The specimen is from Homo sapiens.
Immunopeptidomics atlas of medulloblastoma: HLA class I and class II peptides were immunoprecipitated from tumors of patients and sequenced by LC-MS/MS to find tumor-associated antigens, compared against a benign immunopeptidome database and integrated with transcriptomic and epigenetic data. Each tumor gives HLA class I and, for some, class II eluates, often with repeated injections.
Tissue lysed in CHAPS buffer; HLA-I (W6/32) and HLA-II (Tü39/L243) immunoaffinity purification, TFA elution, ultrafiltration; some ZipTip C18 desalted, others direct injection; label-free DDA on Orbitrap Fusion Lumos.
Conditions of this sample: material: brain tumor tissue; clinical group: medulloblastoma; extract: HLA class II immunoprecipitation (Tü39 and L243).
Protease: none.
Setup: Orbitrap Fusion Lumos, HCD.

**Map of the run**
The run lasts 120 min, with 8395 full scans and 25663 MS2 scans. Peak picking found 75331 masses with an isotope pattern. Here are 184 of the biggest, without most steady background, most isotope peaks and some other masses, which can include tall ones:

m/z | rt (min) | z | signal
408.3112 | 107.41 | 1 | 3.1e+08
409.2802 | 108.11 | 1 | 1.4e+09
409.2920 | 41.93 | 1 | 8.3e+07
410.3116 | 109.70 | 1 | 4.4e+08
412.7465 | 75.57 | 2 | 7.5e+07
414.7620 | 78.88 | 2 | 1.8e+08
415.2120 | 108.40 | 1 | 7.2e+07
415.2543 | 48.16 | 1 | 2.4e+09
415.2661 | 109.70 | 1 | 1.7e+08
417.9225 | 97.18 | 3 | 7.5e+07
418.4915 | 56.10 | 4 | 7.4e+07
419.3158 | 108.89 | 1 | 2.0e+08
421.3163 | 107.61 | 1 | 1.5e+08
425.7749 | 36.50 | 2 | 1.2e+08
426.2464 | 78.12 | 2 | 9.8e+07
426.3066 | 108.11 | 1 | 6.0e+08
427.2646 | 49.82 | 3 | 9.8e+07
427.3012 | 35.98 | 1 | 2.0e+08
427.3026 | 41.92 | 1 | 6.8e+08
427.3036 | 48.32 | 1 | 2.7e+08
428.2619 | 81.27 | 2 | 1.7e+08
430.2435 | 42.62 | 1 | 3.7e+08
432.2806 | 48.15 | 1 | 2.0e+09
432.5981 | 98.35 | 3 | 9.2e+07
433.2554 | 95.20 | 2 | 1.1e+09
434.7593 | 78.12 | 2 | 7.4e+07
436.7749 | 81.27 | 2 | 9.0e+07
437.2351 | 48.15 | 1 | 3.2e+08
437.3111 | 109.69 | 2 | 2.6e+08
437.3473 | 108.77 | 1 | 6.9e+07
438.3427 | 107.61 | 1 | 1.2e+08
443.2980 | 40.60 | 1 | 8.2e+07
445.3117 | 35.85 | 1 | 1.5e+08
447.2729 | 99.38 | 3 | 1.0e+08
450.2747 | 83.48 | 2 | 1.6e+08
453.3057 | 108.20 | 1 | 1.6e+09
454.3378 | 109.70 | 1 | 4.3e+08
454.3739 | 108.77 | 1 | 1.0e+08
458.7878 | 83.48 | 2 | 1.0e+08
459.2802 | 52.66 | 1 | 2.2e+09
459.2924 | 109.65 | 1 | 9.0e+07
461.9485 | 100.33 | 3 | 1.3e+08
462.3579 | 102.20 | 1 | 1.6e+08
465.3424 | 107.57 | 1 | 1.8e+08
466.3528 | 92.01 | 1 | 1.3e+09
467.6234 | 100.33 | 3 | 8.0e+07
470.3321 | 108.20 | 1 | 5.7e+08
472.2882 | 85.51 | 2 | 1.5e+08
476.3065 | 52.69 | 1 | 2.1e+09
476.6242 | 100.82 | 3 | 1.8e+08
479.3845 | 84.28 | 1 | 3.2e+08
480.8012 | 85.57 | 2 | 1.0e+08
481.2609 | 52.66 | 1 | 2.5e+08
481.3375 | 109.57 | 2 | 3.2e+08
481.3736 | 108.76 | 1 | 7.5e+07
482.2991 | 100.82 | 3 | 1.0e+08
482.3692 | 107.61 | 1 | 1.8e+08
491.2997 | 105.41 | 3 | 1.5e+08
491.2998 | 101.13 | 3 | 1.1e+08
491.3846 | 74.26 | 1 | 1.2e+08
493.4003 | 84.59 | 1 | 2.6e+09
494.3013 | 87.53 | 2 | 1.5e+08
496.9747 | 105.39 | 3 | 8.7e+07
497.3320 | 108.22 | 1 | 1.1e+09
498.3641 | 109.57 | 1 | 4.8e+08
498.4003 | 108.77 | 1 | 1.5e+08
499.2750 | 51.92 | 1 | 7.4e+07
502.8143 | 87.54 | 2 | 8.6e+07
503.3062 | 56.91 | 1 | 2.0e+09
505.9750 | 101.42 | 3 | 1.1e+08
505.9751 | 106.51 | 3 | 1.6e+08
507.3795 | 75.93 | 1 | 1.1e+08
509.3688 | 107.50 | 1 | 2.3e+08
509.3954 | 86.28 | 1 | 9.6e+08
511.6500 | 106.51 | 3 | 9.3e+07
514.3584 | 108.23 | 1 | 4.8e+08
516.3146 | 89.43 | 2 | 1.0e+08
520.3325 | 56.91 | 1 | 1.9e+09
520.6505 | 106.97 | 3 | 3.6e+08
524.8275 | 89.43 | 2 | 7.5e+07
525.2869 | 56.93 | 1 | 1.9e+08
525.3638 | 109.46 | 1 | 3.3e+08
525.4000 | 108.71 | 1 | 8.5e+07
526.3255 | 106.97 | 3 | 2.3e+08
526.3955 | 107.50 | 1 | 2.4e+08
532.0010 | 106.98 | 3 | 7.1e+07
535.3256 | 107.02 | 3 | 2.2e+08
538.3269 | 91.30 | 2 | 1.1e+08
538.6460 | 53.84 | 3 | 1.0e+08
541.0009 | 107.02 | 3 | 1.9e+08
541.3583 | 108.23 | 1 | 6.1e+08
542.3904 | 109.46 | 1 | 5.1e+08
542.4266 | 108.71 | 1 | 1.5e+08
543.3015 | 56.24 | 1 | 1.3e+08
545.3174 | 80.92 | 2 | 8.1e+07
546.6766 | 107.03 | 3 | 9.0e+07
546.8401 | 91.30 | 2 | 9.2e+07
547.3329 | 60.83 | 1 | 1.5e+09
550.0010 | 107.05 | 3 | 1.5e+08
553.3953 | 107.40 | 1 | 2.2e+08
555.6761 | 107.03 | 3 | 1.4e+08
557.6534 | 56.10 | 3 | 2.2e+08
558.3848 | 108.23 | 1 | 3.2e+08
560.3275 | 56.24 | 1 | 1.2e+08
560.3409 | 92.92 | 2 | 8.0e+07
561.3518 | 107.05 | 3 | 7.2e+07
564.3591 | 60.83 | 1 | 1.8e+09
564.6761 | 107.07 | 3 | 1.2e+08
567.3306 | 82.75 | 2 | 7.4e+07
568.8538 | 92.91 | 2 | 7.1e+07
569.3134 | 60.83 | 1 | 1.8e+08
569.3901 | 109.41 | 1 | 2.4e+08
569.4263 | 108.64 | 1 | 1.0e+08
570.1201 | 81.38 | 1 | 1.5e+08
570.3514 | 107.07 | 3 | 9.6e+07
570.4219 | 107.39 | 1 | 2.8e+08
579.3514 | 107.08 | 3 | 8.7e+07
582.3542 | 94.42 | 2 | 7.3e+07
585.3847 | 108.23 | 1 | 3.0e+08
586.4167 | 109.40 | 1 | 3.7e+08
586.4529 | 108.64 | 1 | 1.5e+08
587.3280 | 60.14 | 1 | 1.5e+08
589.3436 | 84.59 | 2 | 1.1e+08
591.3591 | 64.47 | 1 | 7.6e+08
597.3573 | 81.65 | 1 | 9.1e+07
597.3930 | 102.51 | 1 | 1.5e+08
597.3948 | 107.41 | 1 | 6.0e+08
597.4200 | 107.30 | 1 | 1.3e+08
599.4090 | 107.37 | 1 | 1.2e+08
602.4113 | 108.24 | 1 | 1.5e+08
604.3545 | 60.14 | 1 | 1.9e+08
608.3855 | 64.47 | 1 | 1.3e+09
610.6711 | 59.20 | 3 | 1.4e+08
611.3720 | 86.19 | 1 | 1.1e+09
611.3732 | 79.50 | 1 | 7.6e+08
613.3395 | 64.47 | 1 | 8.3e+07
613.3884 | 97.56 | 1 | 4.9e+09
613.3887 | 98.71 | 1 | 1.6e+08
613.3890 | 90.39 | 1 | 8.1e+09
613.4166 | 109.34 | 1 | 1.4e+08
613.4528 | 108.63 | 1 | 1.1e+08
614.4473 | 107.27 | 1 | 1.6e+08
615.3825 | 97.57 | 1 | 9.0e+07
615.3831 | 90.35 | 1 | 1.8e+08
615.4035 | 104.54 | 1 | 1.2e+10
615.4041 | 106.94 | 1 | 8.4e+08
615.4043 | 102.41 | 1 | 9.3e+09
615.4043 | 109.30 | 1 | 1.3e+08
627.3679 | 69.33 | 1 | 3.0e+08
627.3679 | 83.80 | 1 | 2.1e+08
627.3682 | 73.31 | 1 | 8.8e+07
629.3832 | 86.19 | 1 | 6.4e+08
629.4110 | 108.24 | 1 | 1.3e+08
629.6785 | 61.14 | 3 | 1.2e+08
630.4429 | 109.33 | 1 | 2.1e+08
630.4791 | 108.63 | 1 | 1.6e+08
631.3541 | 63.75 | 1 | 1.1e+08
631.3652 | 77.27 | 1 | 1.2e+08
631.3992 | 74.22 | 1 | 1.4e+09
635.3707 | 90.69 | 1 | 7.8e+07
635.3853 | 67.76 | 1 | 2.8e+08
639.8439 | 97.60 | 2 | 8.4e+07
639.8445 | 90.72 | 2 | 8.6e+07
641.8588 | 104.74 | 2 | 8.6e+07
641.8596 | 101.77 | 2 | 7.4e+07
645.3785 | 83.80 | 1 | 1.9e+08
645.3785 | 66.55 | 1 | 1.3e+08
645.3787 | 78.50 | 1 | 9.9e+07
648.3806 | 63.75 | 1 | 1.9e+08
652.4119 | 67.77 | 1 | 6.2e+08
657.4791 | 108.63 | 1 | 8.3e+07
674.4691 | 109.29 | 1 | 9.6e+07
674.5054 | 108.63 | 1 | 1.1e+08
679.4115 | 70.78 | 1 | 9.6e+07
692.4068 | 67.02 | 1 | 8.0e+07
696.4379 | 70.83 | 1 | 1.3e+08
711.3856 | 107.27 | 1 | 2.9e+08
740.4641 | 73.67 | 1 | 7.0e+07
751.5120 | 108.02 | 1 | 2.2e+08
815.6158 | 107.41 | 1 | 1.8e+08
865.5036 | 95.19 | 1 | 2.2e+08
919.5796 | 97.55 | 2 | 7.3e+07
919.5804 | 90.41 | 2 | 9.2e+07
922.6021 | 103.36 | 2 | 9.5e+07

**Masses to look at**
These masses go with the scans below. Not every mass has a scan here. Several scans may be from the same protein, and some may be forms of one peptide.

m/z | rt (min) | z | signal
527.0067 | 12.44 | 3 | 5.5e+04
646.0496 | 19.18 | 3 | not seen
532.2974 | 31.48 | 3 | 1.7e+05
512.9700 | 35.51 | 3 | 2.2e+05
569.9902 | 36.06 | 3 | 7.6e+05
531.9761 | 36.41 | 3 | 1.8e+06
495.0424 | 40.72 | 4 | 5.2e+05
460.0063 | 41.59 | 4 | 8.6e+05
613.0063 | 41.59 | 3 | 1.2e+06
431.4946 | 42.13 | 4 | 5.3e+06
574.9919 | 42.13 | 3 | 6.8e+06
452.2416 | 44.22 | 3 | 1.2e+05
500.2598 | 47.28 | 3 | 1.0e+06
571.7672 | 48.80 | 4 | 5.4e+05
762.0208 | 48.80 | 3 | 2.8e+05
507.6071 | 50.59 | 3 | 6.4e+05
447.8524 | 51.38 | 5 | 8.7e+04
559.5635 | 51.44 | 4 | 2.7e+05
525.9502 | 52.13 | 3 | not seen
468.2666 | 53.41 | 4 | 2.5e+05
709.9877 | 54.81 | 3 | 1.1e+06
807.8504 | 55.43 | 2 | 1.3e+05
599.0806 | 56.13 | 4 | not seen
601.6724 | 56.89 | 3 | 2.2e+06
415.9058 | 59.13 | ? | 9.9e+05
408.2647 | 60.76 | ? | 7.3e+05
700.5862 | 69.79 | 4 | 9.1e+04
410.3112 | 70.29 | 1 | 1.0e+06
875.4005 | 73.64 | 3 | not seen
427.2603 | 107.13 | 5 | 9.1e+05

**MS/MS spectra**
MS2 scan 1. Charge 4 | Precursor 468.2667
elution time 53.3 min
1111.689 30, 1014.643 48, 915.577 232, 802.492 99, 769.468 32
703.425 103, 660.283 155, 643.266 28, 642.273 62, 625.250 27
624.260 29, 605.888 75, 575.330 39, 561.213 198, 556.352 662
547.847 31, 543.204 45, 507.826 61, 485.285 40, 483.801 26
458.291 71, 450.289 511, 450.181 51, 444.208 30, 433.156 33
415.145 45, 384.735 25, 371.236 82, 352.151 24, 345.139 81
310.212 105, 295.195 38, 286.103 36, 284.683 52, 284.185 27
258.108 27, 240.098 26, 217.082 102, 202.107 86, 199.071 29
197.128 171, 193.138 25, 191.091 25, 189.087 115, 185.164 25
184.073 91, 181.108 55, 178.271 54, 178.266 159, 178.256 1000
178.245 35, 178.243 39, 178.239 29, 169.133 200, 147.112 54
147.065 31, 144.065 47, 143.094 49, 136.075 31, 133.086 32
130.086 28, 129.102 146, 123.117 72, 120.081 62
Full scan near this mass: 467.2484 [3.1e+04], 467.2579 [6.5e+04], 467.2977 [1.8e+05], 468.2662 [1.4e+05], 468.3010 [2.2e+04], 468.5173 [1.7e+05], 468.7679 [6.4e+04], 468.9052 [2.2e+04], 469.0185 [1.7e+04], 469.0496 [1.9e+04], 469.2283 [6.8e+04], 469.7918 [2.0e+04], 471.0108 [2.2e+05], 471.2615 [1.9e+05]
Peak annotations:
  147.112 y1 +K
  575.330 y4 +NWK
  703.425 y5 +K
  802.492 y6 +V
  915.577 y7 +L
  458.291 y7++
  1014.643 y8 +V
  507.826 y8++
  1111.689 y9 +P
  556.352 y9++
  371.236 y9+++
  605.888 y10++ +V
  217.082 b2 +DT
  433.156 b4 +SE
  561.213 b5 +Q
  660.283 b6 +V
  129.102 y1-H2O
  130.086 y1-NH3
  199.071 b2-H2O
  286.103 b3-H2O
  415.145 b4-H2O
  543.204 b5-H2O
  642.273 b6-H2O
  189.087 a2
  169.133 VP-CO internal
  197.128 VP internal
  240.098 EQ-H2O internal
  258.108 EQ internal
  310.212 PVL internal
  345.139 SEQ internal
  444.208 SEQV internal
Proposed sequence: DTSEQVVPVLVKNWKK
Confidence: high, 99%

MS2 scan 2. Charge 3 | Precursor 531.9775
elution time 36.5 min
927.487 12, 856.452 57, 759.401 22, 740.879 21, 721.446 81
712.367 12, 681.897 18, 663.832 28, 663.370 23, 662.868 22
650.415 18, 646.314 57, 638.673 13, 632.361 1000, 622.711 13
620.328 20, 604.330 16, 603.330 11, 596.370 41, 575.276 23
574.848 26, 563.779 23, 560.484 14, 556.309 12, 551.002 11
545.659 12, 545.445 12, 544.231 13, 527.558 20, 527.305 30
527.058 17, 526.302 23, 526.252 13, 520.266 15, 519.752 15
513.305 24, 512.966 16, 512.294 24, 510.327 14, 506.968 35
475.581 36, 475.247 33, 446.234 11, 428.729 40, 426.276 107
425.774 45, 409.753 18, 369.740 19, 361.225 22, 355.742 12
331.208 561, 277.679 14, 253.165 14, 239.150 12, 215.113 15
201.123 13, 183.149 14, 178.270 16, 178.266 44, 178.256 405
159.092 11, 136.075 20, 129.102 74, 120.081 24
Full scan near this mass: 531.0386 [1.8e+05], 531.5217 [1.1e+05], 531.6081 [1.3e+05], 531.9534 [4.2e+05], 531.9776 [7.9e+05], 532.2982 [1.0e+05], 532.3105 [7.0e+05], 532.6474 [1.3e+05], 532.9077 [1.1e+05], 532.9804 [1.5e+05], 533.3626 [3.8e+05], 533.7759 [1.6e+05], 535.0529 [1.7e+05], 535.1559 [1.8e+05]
Peak annotations:
  331.208 y3 +VRG
  446.234 y4 +D
  575.276 y5 +E
  646.314 y6 +A
  759.401 y7 +L
  856.452 y8 +P
  428.729 y8++
  927.487 y9 +A
  662.868 y12++ +QRL
  277.679 b4++
  369.740 b6++ +LA
  510.327 b9++ +PLA
  574.848 b10++ +E
  632.361 b11++ +D
  681.897 b12++ +V
  215.113 y2-NH3
  253.165 b2-NH3
  721.446 b6-NH3
  361.225 b6-NH3++
  409.753 b7-NH3++
  526.302 prec-NH3+++
  526.252 PLAED internal
  663.370 y12++ isotope
Proposed sequence: LRQRLAPLAEDVRG
Confidence: high, 99%

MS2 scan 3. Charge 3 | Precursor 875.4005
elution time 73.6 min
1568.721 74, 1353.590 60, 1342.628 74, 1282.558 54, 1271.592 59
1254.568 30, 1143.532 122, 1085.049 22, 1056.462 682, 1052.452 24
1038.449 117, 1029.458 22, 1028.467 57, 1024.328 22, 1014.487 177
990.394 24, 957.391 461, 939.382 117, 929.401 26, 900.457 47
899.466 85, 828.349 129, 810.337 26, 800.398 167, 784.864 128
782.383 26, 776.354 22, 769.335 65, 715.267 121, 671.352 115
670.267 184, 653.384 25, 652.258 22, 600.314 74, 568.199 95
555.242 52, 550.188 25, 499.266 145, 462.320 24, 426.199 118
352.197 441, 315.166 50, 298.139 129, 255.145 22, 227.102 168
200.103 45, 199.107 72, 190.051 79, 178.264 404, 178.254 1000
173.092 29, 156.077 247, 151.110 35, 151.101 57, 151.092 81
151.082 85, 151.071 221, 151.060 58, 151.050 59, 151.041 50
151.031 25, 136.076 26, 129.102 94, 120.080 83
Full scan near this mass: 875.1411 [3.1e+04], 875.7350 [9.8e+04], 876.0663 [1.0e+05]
Peak annotations:
  156.077 y1 +H
  255.145 y2 +V
  352.197 y3 +P
  499.266 y4 +F
  600.314 y5 +T
  671.352 y6 +A
  800.398 y7 +E
  899.466 y8 +V
  1014.487 y9 +D
  1143.532 y10 +E
  1271.592 y11 +Q
  1342.628 y12 +A
  1568.721 y14 +PE
  784.864 y14++
  568.199 b5
  715.267 b6 +F
  828.349 b7 +L
  957.391 b8 +E
  1056.462 b9 +V
  1282.558 b11 +PE
  1353.590 b12 +A
  782.383 y7-H2O
  1254.568 y11-NH3
  776.354 y14-NH3++
  550.188 b5-H2O
  810.337 b7-H2O
  939.382 b8-H2O
  1038.449 b9-H2O
  929.401 a8
  1028.467 a9
  173.092 AT internal
  199.107 PE-CO internal
  200.103 AQ internal
  227.102 PE internal
  298.139 PEA internal
  426.199 PEAQ internal
  555.242 PEAQE internal
  670.267 PEAQED internal
  120.080 imm(F)
Proposed sequence: EGDHEFLEVPEAQEDVEATFPVH
Confidence: high, 99%

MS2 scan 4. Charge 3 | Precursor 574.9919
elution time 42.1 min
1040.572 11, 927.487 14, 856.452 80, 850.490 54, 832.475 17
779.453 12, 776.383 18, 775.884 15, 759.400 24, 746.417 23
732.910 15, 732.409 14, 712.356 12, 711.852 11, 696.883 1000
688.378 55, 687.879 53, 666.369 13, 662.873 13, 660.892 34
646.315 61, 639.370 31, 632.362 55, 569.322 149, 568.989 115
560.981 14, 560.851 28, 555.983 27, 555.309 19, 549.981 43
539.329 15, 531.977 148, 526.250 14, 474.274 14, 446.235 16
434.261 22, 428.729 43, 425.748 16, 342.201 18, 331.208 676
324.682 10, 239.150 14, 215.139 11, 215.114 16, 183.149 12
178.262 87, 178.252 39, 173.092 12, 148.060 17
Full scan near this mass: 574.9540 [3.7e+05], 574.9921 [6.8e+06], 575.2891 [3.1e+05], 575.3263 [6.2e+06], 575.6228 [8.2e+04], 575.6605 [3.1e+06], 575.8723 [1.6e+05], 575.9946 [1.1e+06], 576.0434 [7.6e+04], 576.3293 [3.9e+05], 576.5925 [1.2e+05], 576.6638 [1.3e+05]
Against scan 2, the neutral mass is about 129.04 Da heavier. Shared peaks include scan 2's y3, y4, y6, y7, y8, y8++, y9 and y12++. Shifted by that mass, divided by the ion's charge: scan 2's b4++ to 342.201 (b5++ here), b6++ to 434.261 (b7++ here), b10++ to 639.370 (b11++ here), b11++ to 696.883 (b12++ here), b12++ to 746.417 (b13++ here).
Peak annotations:
  331.208 y3 +VRG
  446.235 y4 +D
  646.315 y6 +AE
  759.400 y7 +L
  856.452 y8 +P
  428.729 y8++
  927.487 y9 +A
  1040.572 y10 +L
  662.873 y12++ +QR
  531.977 y14+++ +LR
  342.201 b5++
  434.261 b7++ +LA
  539.329 b9++ +PL
  639.370 b11++ +AE
  696.883 b12++ +D
  746.417 b13++ +V
  215.114 y2-NH3
  732.409 y13-NH3++
  666.369 b5-NH3
  779.453 b6-NH3
  850.490 b7-NH3
  425.748 b7-NH3++
  474.274 b8-NH3++
  687.879 b12-H2O++
  215.139 a2
  568.989 prec-H2O+++
  526.250 PLAED internal
  569.322 prec-H2O+++ isotope
  688.378 b12-H2O++ isotope
  732.910 y13-NH3++ isotope
Proposed sequence: ELRQRLAPLAEDVRG
Confidence: high, 99%

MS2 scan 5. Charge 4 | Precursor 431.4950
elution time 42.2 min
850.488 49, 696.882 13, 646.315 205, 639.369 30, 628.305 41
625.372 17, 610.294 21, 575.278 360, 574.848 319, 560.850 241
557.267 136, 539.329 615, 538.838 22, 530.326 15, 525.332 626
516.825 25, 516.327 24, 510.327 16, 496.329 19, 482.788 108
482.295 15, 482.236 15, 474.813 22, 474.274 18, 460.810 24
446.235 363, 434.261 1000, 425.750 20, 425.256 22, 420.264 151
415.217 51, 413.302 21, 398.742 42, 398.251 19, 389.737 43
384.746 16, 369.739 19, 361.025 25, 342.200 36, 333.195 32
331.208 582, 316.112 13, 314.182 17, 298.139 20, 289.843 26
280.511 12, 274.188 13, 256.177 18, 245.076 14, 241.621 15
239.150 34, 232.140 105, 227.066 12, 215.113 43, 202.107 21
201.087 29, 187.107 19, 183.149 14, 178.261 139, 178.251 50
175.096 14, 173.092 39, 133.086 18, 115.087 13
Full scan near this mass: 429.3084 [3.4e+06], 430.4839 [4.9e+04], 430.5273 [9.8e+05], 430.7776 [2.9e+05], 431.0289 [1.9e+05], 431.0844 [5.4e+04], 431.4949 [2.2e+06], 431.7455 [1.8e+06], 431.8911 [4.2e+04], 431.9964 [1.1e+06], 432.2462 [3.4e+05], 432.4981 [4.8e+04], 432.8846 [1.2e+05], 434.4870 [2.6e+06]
The same neutral mass as scan 4, in a different charge state and at about the same time. The peaks in common include that scan's b5++, b7++, b9++, b11++, b12++, y3, y4 and y6.
Peak annotations:
  232.140 y2 +RG
  331.208 y3 +V
  446.235 y4 +D
  575.278 y5 +E
  646.315 y6 +A
  342.200 b5++
  398.742 b6++ +L
  434.261 b7++ +A
  289.843 b7+++
  482.788 b8++ +P
  539.329 b9++ +L
  574.848 b10++ +A
  639.369 b11++ +E
  696.882 b12++ +D
  215.113 y2-NH3
  314.182 y3-NH3
  557.267 y5-H2O
  628.305 y6-H2O
  333.195 b5-H2O++
  389.737 b6-H2O++
  850.488 b7-NH3
  425.256 b7-H2O++
  425.750 b7-NH3++
  474.274 b8-NH3++
  530.326 b9-H2O++
  173.092 AE-CO internal
  201.087 AE internal
  227.066 ED-H2O internal
  245.076 ED internal
  256.177 VR internal
  316.112 AED internal
  398.251 LRQ internal
Proposed sequence: ELRQRLAPLAEDVRG
Confidence: high, 99%

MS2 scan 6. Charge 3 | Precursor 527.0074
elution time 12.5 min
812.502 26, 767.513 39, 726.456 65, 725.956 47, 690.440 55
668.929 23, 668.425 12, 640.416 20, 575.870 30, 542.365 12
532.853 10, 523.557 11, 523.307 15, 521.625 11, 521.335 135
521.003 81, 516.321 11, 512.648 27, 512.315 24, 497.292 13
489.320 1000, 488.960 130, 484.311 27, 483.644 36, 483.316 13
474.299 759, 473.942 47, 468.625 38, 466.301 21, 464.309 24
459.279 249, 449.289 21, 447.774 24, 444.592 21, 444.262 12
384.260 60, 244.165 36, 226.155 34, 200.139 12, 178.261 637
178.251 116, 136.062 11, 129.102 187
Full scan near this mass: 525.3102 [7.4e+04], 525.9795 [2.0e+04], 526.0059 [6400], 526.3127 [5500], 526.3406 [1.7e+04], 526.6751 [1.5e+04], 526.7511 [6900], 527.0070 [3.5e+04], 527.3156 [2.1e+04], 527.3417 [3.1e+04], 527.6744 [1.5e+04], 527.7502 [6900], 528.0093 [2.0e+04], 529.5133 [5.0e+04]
Peak annotations:
  244.165 y2 +PK
  542.365 y5 +AVK
  767.513 y7 +PK
  384.260 y7++
  575.870 y11++
  690.440 y13++ +TK
  725.956 y14++ +A
  484.311 y14+++
  200.139 b2 +KA
  812.502 b8
  668.425 b13++
  129.102 y1-H2O
  226.155 y2-H2O
  521.003 prec-H2O+++
  521.335 prec-NH3+++
  726.456 y14++ isotope
Proposed sequence: KATKSPAKPKAVKPK
Confidence: fairly high, 90%

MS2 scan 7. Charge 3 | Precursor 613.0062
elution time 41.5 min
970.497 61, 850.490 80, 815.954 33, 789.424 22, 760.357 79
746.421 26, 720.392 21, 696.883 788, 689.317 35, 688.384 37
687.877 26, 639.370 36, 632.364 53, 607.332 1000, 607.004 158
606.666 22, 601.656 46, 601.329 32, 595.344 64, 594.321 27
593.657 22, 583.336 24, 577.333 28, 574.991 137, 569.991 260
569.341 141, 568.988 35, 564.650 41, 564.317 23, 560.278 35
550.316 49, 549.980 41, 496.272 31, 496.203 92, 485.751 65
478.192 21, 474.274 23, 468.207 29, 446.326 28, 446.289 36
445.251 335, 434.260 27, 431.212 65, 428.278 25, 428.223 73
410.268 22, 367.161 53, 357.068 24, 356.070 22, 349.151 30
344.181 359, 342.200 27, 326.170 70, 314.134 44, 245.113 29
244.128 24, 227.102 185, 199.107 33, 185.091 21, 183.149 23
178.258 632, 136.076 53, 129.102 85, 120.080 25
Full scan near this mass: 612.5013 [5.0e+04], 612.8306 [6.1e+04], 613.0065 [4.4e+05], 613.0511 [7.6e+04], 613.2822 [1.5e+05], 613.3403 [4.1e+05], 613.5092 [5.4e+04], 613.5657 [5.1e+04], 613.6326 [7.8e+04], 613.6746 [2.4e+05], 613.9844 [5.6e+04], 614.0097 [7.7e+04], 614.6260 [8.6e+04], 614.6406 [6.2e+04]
Relative to scan 4, this peptide measures about 114.04 Da heavier. Recurring here: that scan's b5++, b7++, b11++, b12++ and b13++. Moved by the same mass, divided by the ion's charge: that scan's y3 to 445.251 (y4 here), y4 to 560.278 (y5 here), y6 to 760.357 (y7 here), y8 to 970.497 (y9 here), y8++ to 485.751 (y9++ here).
Peak annotations:
  445.251 y4
  560.278 y5 +D
  689.317 y6 +E
  760.357 y7 +A
  970.497 y9 +PL
  485.751 y9++
  569.991 y15+++
  342.200 b5++
  434.260 b7++ +LA
  639.370 b11++
  696.883 b12++ +D
  746.421 b13++ +V
  428.223 y4-NH3
  789.424 y14-NH3++
  850.490 b7-NH3
  474.274 b8-NH3++
  687.877 b12-H2O++
  815.954 b14-NH3++
  607.004 prec-H2O+++
  607.332 prec-NH3+++
  688.384 b12-H2O++ isotope
Proposed sequence: ELRQRLAPLAEDVRGN
Confidence: fairly high, 90%

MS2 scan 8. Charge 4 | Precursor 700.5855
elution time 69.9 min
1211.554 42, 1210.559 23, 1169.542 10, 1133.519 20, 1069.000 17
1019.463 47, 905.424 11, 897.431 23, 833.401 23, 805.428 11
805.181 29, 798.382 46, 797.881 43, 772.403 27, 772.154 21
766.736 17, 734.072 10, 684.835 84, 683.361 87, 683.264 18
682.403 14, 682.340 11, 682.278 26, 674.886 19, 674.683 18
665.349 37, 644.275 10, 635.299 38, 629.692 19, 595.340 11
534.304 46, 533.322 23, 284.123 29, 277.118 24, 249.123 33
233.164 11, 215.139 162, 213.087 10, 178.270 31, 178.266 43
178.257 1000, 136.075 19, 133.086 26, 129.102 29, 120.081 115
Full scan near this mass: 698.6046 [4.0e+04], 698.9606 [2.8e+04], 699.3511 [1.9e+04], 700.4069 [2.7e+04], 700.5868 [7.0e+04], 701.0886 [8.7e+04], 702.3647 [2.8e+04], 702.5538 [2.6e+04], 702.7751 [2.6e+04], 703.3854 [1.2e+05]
Peak annotations:
  215.139 y2 +PV
  635.299 b10++
  684.835 b11++ +V
  797.881 b13++ +PE
  833.401 b14++ +A
  897.431 b15++ +Q
  1019.463 b17++ +ED
  1069.000 b18++ +V
  1133.519 b19++ +E
  1210.559 b21-H2O++
  120.081 imm(F)
  798.382 b13++ isotope
Proposed sequence: RREGDHEFLEVPEAQEDVEATFPV
Confidence: fairly high, 90%

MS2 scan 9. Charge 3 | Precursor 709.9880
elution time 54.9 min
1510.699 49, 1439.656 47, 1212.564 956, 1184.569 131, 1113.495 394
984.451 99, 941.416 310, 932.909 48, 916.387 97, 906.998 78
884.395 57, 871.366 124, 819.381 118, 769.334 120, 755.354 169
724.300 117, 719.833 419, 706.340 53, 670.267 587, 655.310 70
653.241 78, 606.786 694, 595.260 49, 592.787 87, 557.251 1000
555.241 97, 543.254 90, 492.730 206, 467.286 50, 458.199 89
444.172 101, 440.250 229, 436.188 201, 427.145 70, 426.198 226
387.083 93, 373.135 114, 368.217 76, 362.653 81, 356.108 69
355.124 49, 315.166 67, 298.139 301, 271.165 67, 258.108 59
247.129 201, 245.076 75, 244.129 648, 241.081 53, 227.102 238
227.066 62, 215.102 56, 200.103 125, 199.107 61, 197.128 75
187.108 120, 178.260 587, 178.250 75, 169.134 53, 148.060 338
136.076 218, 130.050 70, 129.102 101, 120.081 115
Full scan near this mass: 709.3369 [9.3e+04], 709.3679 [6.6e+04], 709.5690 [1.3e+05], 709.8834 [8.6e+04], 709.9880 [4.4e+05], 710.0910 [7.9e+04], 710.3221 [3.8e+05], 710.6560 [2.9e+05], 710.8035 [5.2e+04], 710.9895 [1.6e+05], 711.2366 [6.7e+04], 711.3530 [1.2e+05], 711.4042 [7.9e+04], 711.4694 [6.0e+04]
Peak annotations:
  148.060 y1 +E
  247.129 y2 +V
  916.387 y8
  458.199 b4
  595.260 b5 +H
  724.300 b6 +E
  362.653 b6++
  871.366 b7 +F
  436.188 b7++
  984.451 b8 +L
  492.730 b8++
  1113.495 b9 +E
  557.251 b9++
  1212.564 b10 +V
  606.786 b10++
  655.310 b11++ +P
  719.833 b12++ +E
  755.354 b13++ +A
  819.381 b14++ +Q
  941.416 b16++ +ED
  130.050 y1-H2O
  884.395 y15-H2O++
  932.909 b16-NH3++
  1184.569 a10
  169.134 VP-CO internal
  187.108 DV-CO internal
  197.128 VP internal
  199.107 PE-CO internal
  200.103 AQ internal
  215.102 DV internal
  227.066 ED-H2O internal
  227.102 PE internal
  245.076 ED internal
  258.108 QE internal
  298.139 PEA internal
  355.124 QED-H2O internal
  373.135 QED internal
  426.198 PEAQ internal
  444.172 AQED internal
  555.241 PEAQE internal
  670.267 PEAQED internal
  120.081 imm(F)
Proposed sequence: REGDHEFLEVPEAQEDVE
Confidence: high, 99%

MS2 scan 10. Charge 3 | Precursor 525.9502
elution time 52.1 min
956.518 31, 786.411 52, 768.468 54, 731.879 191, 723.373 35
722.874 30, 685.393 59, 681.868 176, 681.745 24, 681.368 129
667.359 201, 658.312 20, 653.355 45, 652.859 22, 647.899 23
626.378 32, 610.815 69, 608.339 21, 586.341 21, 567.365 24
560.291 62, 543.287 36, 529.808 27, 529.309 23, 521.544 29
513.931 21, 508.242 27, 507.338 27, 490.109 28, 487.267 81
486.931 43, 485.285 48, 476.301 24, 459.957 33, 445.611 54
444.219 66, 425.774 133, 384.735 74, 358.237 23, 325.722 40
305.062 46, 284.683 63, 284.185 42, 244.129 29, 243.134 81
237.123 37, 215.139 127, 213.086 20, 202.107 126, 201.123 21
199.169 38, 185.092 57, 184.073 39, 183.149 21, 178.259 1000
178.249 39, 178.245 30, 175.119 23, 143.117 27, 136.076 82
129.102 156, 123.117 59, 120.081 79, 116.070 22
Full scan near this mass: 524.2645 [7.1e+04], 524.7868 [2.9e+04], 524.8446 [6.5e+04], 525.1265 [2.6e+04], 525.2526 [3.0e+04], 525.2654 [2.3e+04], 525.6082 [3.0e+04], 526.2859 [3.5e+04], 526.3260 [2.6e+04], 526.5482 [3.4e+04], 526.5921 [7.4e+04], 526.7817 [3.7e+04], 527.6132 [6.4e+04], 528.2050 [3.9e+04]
Peak annotations:
  175.119 y1 +R
  444.219 y4 +PGD
  543.287 y5 +V
  658.312 y6 +D
  786.411 y7 +K
  956.518 y9 +GI
  560.291 y10++ +Y
  610.815 y11++ +T
  667.359 y12++ +L
  731.879 y13++ +E
  243.134 b2 +IE
  722.874 y13-H2O++
  723.373 y13-NH3++
  215.139 a2
  136.076 imm(Y)
Proposed sequence: IELTYGIKDVPGDR
Confidence: high, 99%

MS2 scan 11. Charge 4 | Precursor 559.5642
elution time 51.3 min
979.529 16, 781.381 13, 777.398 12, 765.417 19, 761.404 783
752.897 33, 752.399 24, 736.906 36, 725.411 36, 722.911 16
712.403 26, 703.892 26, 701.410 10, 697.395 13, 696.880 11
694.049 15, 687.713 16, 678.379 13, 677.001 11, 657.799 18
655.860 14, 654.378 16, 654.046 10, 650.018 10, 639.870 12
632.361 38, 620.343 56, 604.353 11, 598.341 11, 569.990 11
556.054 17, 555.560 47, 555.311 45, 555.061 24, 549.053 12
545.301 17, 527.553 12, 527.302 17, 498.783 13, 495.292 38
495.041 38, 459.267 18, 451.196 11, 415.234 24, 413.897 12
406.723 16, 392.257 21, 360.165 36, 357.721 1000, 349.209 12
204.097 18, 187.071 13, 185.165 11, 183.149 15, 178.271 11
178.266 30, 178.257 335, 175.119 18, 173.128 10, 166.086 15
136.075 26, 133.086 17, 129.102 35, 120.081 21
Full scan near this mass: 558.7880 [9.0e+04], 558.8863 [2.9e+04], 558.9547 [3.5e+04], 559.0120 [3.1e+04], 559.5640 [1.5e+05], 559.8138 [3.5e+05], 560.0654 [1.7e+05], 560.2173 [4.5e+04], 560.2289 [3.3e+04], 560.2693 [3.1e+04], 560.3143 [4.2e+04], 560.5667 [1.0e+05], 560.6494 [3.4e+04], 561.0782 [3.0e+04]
Peak annotations:
  175.119 y1 +R
  459.267 y4 +GNL
  357.721 y6++ +VR
  415.234 y7++ +D
  620.343 y11++
  413.897 y11+++
  655.860 y12++ +A
  712.403 y13++ +L
  527.302 y14+++ +R
  569.990 y15+++ +Q
  495.041 y17++++ +LR
  406.723 b6++
  498.783 b8++ +LA
  703.892 b12++
  761.404 b13++ +D
  650.018 b17+++
  687.713 b18+++ +L
  598.341 y5-NH3
  349.209 y6-NH3++
  979.529 b8-NH3
  752.399 b13-H2O++
  752.897 b13-NH3++
  555.061 prec-H2O++++
  555.311 prec-NH3++++
  495.292 y17++++ isotope
  555.560 prec-NH3++++ isotope
Proposed sequence: EELRQRLAPLAEDVRGNLR
Confidence: high, 99%

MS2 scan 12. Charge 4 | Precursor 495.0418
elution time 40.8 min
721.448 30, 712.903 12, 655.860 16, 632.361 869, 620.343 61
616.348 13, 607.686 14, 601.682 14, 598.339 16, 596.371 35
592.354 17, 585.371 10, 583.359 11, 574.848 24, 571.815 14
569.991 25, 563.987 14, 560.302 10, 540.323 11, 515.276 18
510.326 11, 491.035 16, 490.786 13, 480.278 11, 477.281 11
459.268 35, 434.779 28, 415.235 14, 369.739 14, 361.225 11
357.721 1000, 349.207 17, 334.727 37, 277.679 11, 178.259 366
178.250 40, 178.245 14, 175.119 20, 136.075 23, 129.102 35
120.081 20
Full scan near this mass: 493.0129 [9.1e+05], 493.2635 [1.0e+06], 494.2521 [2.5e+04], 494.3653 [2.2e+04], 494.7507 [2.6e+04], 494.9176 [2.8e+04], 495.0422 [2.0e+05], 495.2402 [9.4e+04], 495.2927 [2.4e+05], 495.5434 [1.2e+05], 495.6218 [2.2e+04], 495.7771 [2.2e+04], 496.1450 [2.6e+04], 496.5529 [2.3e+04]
Against scan 11, the neutral mass is about 258.09 Da lighter. The peaks in common include that scan's y1, y4, y6++, y7++, y11++, y12++ and y15+++. Moved by the same mass, divided by the ion's charge: scan 11's b6++ to 277.679 (b4++ here), b8++ to 369.739 (b6++ here), b12++ to 574.848 (b10++ here), b13++ to 632.361 (b11++ here), b17+++ to 563.987 (b15+++ here).
Peak annotations:
  175.119 y1 +R
  459.268 y4 +GNL
  357.721 y6++ +VR
  415.235 y7++ +D
  515.276 y9++ +AE
  571.815 y10++ +L
  620.343 y11++ +P
  655.860 y12++ +A
  569.991 y15+++ +QRL
  277.679 b4++
  369.739 b6++ +LA
  510.326 b9++ +PLA
  574.848 b10++ +E
  632.361 b11++ +D
  563.987 b15+++
  601.682 b16+++ +L
  598.339 y5-NH3
  349.207 y6-NH3++
  721.448 b6-NH3
  361.225 b6-NH3++
  490.786 prec-NH3++++
  491.035 prec-NH3++++ isotope
Proposed sequence: LRQRLAPLAEDVRGNLR
Confidence: high, 99%

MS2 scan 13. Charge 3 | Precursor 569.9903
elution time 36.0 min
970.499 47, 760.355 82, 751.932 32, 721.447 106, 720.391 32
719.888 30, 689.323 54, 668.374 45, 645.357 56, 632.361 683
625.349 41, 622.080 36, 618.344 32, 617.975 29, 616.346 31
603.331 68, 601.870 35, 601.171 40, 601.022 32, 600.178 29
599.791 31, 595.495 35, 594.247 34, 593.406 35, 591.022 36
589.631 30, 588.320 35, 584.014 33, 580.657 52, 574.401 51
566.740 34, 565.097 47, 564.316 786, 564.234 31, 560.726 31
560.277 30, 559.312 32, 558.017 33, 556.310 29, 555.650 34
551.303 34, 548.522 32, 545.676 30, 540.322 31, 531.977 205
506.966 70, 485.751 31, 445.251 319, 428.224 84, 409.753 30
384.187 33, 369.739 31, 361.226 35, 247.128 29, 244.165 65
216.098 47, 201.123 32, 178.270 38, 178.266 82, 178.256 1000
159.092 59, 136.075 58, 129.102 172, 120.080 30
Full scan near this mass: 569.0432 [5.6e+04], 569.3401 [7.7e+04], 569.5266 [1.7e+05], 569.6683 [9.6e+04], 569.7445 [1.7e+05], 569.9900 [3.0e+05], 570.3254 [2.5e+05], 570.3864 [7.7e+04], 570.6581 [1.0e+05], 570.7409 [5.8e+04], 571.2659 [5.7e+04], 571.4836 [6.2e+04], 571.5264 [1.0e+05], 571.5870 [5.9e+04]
Compared with scan 2, this peptide measures about 114.04 Da heavier. The peaks in common include that scan's b6++ and b11++. Moved by the same mass: that scan's y3 to 445.251 (y4 here), y4 to 560.277 (y5 here), y5 to 689.323 (y6 here), y6 to 760.355 (y7 here), y8 to 970.499 (y9 here).
Peak annotations:
  445.251 y4
  560.277 y5 +D
  689.323 y6 +E
  760.355 y7 +A
  970.499 y9 +PL
  485.751 y9++
  719.888 y13++
  369.739 b6++
  632.361 b11++
  428.224 y4-NH3
  721.447 b6-NH3
  361.226 b6-NH3++
  409.753 b7-NH3++
  564.316 prec-NH3+++
  720.391 y13++ isotope
Proposed sequence: LRQRLAPLAEDVRGN
Confidence: fairly high, 90%

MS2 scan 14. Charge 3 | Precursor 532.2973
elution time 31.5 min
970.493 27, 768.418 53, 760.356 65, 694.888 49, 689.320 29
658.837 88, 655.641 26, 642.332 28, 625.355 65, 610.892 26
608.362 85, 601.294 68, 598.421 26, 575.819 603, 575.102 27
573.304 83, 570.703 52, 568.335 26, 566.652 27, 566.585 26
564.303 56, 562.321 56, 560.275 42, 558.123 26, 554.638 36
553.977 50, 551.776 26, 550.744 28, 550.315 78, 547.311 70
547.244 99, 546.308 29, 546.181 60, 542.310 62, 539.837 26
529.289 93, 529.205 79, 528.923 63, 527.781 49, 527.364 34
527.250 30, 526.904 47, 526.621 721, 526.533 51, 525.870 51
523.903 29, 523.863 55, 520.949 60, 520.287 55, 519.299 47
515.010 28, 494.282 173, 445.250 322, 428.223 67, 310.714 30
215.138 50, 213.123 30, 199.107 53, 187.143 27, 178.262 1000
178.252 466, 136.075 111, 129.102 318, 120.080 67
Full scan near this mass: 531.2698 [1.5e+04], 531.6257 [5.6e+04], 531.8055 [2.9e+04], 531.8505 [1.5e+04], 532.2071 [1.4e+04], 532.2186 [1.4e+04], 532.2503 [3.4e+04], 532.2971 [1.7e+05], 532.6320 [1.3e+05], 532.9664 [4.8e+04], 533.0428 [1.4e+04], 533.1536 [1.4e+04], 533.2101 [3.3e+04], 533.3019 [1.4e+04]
Compared with scan 13, the neutral mass is about 113.08 Da lighter. Shared peaks include that scan's y4, y5, y6, y7 and y9. Shifted by that mass, divided by the ion's charge: scan 13's b11++ to 575.819 (b10++ here).
Peak annotations:
  445.250 y4
  560.275 y5 +D
  689.320 y6 +E
  760.356 y7 +A
  970.493 y9 +PL
  575.819 b10++
  625.355 b11++ +V
  428.223 y4-NH3
  608.362 b5-NH3
  694.888 b12-NH3++
  526.621 prec-NH3+++
Proposed sequence: RQRLAPLAEDVRGN
Confidence: fairly high, 90%

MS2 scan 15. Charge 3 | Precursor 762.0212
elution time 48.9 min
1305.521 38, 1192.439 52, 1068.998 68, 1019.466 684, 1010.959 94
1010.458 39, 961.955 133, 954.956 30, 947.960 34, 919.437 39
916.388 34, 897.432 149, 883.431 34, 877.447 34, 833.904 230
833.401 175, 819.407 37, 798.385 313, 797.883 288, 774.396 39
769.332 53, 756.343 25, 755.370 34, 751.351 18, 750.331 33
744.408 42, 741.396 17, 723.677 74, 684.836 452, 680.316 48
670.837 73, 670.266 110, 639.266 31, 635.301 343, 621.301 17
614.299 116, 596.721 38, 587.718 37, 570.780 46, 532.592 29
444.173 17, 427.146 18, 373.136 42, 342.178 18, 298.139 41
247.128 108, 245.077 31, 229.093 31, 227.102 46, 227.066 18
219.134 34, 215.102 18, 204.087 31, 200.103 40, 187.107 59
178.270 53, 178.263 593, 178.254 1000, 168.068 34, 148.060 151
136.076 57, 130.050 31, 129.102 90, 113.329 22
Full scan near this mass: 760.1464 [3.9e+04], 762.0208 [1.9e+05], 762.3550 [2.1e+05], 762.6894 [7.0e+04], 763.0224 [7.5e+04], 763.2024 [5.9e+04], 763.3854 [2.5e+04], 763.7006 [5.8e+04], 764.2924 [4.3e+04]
Relative to scan 9, the neutral mass is about 156.10 Da heavier. The peaks in common include that scan's y1, y2 and y8. Moved by the same mass, divided by the ion's charge: scan 9's b4 to 614.299 (b5 here), b5 to 751.351 (b6 here), b8++ to 570.780 (b9++ here), b9++ to 635.301 (b10++ here), b10++ to 684.836 (b11++ here).
Peak annotations:
  148.060 y1 +E
  247.128 y2 +V
  916.388 y8
  614.299 b5
  751.351 b6 +H
  570.780 b9++ +EFL
  635.301 b10++ +E
  684.836 b11++ +V
  797.883 b13++ +PE
  833.401 b14++ +A
  897.432 b15++ +Q
  961.955 b16++ +E
  1019.466 b17++ +D
  1068.998 b18++ +V
  130.050 y1-H2O
  1010.959 b17-NH3++
  756.343 prec-NH3+++
  187.107 DV-CO internal
  200.103 AQ internal
  215.102 DV internal
  227.066 ED-H2O internal
  227.102 PE internal
  245.077 ED internal
  298.139 PEA internal
  373.136 QED internal
  444.173 AQED internal
  670.266 PEAQED internal
  798.385 b13++ isotope
  833.904 b14++ isotope
Proposed sequence: RREGDHEFLEVPEAQEDVE
Confidence: high, 99%

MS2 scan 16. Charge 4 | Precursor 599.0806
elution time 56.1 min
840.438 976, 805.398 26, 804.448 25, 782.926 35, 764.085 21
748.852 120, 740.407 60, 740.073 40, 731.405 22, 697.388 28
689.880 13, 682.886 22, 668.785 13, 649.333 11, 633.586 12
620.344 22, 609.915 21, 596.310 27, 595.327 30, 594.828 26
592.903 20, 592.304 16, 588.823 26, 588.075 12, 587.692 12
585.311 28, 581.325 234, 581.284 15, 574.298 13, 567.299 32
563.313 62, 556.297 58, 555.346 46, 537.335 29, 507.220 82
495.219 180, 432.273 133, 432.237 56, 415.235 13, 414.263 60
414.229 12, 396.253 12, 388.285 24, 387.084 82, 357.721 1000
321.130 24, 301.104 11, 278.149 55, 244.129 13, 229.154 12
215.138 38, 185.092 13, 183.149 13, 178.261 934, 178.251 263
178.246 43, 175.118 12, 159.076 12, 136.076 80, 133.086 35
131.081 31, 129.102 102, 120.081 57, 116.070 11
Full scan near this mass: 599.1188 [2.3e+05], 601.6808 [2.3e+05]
Against scan 11, this peptide measures about 158.07 Da heavier. Shared peaks include that scan's y1, y6++, y7++ and y11++. Shifted by that mass, divided by the ion's charge: that scan's b12++ to 782.926 (b14++ here), b13++ to 840.438 (b15++ here), b18+++ to 740.407 (b20+++ here).
Peak annotations:
  175.118 y1 +R
  357.721 y6++
  415.235 y7++ +D
  620.344 y11++
  159.076 b2 +SA
  682.886 b12++
  782.926 b14++ +AE
  840.438 b15++ +D
  740.407 b20+++
  131.081 a2
  594.828 prec-NH3++++
Proposed sequence: SAEELRQRLAPLAEDVRGNLR
Confidence: fairly high, 90%

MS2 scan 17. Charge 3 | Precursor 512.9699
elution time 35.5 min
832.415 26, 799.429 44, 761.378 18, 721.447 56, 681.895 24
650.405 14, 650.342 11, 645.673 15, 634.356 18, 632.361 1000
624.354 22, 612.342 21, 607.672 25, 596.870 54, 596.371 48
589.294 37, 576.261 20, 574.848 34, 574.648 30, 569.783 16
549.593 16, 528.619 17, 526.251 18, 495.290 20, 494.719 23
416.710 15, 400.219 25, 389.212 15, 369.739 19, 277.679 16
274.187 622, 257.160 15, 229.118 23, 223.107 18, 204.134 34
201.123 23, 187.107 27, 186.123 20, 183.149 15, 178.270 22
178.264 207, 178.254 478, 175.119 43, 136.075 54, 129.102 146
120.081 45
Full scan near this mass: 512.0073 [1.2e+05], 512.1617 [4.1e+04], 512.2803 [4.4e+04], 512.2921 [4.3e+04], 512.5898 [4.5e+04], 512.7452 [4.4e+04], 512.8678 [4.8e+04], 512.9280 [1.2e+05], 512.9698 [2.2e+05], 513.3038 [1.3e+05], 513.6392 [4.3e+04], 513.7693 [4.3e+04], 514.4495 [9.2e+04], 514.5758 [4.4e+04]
Against scan 2, the neutral mass is about 57.02 Da lighter. Recurring here: that scan's b4++, b6++, b10++, b11++ and b12++. Shifted by that mass, divided by the ion's charge: that scan's y3 to 274.187 (y2 here), y4 to 389.212 (y3 here), y6 to 589.294 (y5 here), y8 to 799.429 (y7 here), y8++ to 400.219 (y7++ here).
Peak annotations:
  175.119 y1 +R
  274.187 y2 +V
  389.212 y3 +D
  589.294 y5 +AE
  799.429 y7 +PL
  400.219 y7++
  634.356 y11++
  277.679 b4++
  369.739 b6++ +LA
  574.848 b10++
  632.361 b11++ +D
  681.895 b12++ +V
  257.160 y2-NH3
  650.405 b5-NH3
  721.447 b6-NH3
  526.251 PLAED internal
Proposed sequence: LRQRLAPLAEDVR
Confidence: high, 99%

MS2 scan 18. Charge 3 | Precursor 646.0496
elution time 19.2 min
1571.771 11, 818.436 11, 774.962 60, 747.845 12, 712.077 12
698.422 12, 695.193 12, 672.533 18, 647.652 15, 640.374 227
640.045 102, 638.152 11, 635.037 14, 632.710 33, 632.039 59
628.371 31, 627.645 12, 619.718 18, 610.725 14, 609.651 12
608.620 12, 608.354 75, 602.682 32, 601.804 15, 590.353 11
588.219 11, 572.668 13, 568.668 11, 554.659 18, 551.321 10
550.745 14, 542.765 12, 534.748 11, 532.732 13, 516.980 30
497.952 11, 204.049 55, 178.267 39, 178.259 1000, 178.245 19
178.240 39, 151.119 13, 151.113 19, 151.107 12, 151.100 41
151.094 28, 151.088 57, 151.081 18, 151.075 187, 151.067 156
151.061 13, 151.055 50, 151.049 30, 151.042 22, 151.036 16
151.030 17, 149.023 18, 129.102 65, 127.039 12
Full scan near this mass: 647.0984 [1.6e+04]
Peak annotations: none made
Proposed sequence: unidentified

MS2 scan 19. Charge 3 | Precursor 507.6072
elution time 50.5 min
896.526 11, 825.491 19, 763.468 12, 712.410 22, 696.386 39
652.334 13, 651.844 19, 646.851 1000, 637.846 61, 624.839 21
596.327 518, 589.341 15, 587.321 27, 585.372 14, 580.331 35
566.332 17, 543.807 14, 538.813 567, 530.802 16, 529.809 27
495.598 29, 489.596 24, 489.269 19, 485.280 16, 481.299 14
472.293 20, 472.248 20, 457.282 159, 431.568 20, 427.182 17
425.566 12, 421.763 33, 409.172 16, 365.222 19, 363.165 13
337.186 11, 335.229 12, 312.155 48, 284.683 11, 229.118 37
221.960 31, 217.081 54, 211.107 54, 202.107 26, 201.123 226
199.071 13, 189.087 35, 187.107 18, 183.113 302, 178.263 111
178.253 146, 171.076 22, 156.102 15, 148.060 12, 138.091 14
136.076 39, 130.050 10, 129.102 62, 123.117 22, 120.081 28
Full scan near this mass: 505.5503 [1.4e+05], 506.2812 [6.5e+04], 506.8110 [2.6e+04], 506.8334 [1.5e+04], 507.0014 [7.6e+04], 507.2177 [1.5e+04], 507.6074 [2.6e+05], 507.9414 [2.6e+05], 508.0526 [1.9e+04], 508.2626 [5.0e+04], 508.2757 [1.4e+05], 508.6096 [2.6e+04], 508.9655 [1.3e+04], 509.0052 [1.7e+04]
Peak annotations:
  365.222 y6++
  421.763 y7++ +I
  457.282 y8++ +A
  538.813 y9++ +Y
  596.327 y10++ +D
  646.851 y11++ +T
  431.568 y11+++
  696.386 y12++ +V
  229.118 b2 +EV
  712.410 y6-NH3
  825.491 y7-NH3
  896.526 y8-NH3
  529.809 y9-H2O++
  587.321 y10-H2O++
  637.846 y11-H2O++
  211.107 b2-H2O
  312.155 b3-H2O
  427.182 b4-H2O
  201.123 a2
  189.087 TD-CO internal
  199.071 TD-H2O internal
  217.081 TD internal
  136.076 imm(Y)
Proposed sequence: EVTDYAIARRIVD
Confidence: high, 98%

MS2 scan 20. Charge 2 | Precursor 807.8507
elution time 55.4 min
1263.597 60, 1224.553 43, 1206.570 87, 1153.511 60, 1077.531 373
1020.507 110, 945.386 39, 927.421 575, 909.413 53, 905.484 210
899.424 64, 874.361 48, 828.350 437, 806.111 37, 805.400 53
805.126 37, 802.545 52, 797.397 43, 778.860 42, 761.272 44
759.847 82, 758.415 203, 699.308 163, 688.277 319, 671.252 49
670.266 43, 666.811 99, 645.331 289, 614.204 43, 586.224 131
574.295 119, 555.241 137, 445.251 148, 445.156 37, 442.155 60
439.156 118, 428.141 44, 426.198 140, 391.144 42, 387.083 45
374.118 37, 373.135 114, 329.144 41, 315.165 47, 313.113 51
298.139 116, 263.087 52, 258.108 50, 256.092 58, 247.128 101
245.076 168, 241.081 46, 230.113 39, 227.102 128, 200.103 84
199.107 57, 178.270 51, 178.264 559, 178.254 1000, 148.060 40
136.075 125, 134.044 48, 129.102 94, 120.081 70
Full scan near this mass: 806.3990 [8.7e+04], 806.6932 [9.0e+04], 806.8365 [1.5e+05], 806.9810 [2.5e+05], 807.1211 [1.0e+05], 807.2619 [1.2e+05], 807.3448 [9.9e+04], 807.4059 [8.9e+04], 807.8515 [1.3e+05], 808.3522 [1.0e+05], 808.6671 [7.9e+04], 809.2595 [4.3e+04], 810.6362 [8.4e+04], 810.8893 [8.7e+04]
Peak annotations:
  134.044 y1 +D
  263.087 y2 +E
  391.144 y3 +Q
  688.277 y6 +PEA
  439.156 b4
  586.224 b5 +F
  699.308 b6 +L
  828.350 b7 +E
  927.421 b8 +V
  1153.511 b10 +PE
  1224.553 b11 +A
  245.076 y2-H2O
  373.135 y3-H2O
  374.118 y3-NH3
  445.156 y4-NH3
  670.266 y6-H2O
  671.252 y6-NH3
  909.413 b8-H2O
  899.424 a8
  298.139 PEA internal
  329.144 EAQ internal
  426.198 PEAQ internal
  555.241 PEAQE internal
  120.081 imm(F)
Proposed sequence: GDHEFLEVPEAQED
Confidence: high, 99%

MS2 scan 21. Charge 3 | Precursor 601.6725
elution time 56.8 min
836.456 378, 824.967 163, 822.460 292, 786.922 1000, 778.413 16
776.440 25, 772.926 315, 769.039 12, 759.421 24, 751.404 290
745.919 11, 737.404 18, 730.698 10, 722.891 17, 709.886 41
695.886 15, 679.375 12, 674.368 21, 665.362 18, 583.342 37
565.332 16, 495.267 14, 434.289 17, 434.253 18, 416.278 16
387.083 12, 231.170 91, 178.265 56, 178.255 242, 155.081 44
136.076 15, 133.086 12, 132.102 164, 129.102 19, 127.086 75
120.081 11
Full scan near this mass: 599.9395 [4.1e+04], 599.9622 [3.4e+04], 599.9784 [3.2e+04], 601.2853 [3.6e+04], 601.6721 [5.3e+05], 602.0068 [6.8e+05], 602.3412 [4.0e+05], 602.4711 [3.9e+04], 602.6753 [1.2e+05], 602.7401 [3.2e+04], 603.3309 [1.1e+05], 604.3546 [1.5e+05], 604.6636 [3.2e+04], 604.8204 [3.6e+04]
Peak annotations:
  132.102 y1 +L
  231.170 y2 +V
  776.440 y14++
  824.967 y15++ +P
  155.081 b2 +GP
  679.375 b12++
  722.891 b13++ +S
  751.404 b14++ +G
  786.922 b15++ +A
  836.456 b16++ +V
  778.413 b15-NH3++
  127.086 a2
Proposed sequence: GPPPRPQLRATWSGAVL
Confidence: fairly high, 90%

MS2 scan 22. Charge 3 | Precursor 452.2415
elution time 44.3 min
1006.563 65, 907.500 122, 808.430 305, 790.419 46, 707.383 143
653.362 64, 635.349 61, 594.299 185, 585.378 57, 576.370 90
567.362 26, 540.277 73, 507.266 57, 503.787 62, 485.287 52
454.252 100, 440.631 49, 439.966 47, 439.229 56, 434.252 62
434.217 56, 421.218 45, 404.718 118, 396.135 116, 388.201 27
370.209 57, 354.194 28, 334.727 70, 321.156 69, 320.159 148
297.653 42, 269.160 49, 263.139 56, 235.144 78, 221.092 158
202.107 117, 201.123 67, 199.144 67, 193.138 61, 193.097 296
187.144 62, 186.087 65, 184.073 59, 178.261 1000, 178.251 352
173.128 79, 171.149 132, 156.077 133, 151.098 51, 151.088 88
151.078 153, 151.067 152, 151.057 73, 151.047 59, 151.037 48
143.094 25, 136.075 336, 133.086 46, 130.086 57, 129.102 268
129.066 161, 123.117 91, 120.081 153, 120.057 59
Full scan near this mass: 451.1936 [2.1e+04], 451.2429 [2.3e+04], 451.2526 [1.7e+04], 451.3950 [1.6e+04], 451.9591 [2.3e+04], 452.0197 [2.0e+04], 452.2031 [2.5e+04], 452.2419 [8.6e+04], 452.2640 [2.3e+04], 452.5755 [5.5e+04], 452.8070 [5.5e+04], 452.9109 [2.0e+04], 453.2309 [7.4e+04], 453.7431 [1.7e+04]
Peak annotations:
  156.077 y1 +H
  269.160 y2 +I
  370.209 y3 +T
  507.266 y4 +H
  594.299 y5 +S
  297.653 y5++
  707.383 y6 +I
  354.194 y6++
  808.430 y7 +T
  404.718 y7++
  907.500 y8 +V
  454.252 y8++
  1006.563 y9 +V
  503.787 y9++
  129.066 b2 +GA
  186.087 b3 +G
  790.419 y7-H2O
  320.159 GYV internal
  439.229 TISH internal
  136.075 imm(Y)
Proposed sequence: GAGYVVTISHTIH
Confidence: high, 99%

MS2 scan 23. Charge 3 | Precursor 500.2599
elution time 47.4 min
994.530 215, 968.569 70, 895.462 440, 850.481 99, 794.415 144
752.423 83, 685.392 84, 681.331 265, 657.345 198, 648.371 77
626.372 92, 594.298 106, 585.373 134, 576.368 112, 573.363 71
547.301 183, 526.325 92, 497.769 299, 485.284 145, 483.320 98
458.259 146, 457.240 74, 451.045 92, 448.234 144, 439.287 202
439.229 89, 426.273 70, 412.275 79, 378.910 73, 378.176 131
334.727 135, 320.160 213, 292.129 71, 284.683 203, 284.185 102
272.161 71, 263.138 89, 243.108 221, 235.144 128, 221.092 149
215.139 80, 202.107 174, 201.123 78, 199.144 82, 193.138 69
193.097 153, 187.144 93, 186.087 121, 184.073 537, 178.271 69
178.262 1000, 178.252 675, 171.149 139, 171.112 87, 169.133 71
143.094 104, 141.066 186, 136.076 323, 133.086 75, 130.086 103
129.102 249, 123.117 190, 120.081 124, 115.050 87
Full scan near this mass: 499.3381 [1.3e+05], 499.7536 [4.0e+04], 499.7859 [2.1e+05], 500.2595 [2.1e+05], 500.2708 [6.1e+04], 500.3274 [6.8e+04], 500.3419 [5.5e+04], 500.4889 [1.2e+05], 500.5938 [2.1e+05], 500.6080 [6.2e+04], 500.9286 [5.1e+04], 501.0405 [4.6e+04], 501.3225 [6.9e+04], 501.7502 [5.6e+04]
Peak annotations:
  457.240 y4
  594.298 y5 +H
  681.331 y6 +S
  794.415 y7 +I
  895.462 y8 +T
  448.234 y8++
  994.530 y9 +V
  497.769 y9++
  547.301 y10++ +V
  657.345 y12++ +GY
  115.050 b2 +GG
  186.087 b3 +A
  243.108 b4 +G
  439.229 y4-H2O
  292.129 AGY internal
  320.160 GYV internal
  136.076 imm(Y)
Proposed sequence: GGAGYVVTISHTIHS
Confidence: high, 99%

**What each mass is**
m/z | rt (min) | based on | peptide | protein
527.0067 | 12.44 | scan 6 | KATKSPAKPKAVKPK | H1-5
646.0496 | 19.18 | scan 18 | unassigned | -
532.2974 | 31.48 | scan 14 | RQRLAPLAEDVRGN | APOA4
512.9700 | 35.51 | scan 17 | LRQRLAPLAEDVR | APOA4
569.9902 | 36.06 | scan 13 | LRQRLAPLAEDVRGN | APOA4
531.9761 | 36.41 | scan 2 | LRQRLAPLAEDVRG | APOA4
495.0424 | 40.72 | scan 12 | LRQRLAPLAEDVRGNLR | APOA4
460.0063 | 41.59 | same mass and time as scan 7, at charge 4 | ELRQRLAPLAEDVRGN | APOA4
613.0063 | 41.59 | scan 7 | ELRQRLAPLAEDVRGN | APOA4
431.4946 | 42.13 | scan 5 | ELRQRLAPLAEDVRG | APOA4
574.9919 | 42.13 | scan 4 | ELRQRLAPLAEDVRG | APOA4
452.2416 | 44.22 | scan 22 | GAGYVVTISHTIH | CACHD1
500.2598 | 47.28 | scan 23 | GGAGYVVTISHTIHS | CACHD1
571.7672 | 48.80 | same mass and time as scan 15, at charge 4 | RREGDHEFLEVPEAQEDVE | A1BG
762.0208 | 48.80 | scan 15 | RREGDHEFLEVPEAQEDVE | A1BG
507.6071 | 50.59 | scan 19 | EVTDYAIARRIVD | MCM6
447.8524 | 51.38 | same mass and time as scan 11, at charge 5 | EELRQRLAPLAEDVRGNLR | APOA4
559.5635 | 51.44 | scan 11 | EELRQRLAPLAEDVRGNLR | APOA4
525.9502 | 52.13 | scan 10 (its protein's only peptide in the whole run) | IELTYGIKDVPGDR | TNC (rests on one peptide)
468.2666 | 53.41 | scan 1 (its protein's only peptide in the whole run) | DTSEQVVPVLVKNWKK | ABCC1 (rests on one peptide)
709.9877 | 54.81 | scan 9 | REGDHEFLEVPEAQEDVE | A1BG
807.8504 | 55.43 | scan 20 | GDHEFLEVPEAQED | A1BG
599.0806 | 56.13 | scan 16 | SAEELRQRLAPLAEDVRGNLR | APOA4
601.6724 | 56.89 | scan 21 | GPPPRPQLRATWSGAVL | A1BG
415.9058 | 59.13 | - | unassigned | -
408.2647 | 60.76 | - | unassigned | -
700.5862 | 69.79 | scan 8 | RREGDHEFLEVPEAQEDVEATFPV | A1BG
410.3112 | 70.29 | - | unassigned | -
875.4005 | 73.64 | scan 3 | EGDHEFLEVPEAQEDVEATFPVH | A1BG
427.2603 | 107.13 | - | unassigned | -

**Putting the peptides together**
- Scans 2, 4, 5, 7, 11, 12, 13, 14, 16 and 17: 9 peptides of Apolipoprotein A-IV (APOA4, P06727). These scans cover residues 259-279 of its 396 residues.
- Scans 3, 8, 9, 15, 20 and 21: 6 peptides of Alpha-1B-glycoprotein (A1BG, P04217). These scans cover residues 151-175 and 398-414 of its 495 residues.
- Scans 22 and 23: 2 peptides of VWFA and cache domain-containing protein 1 (CACHD1, Q5VU97). These scans cover residues 780-794 of its 1274 residues.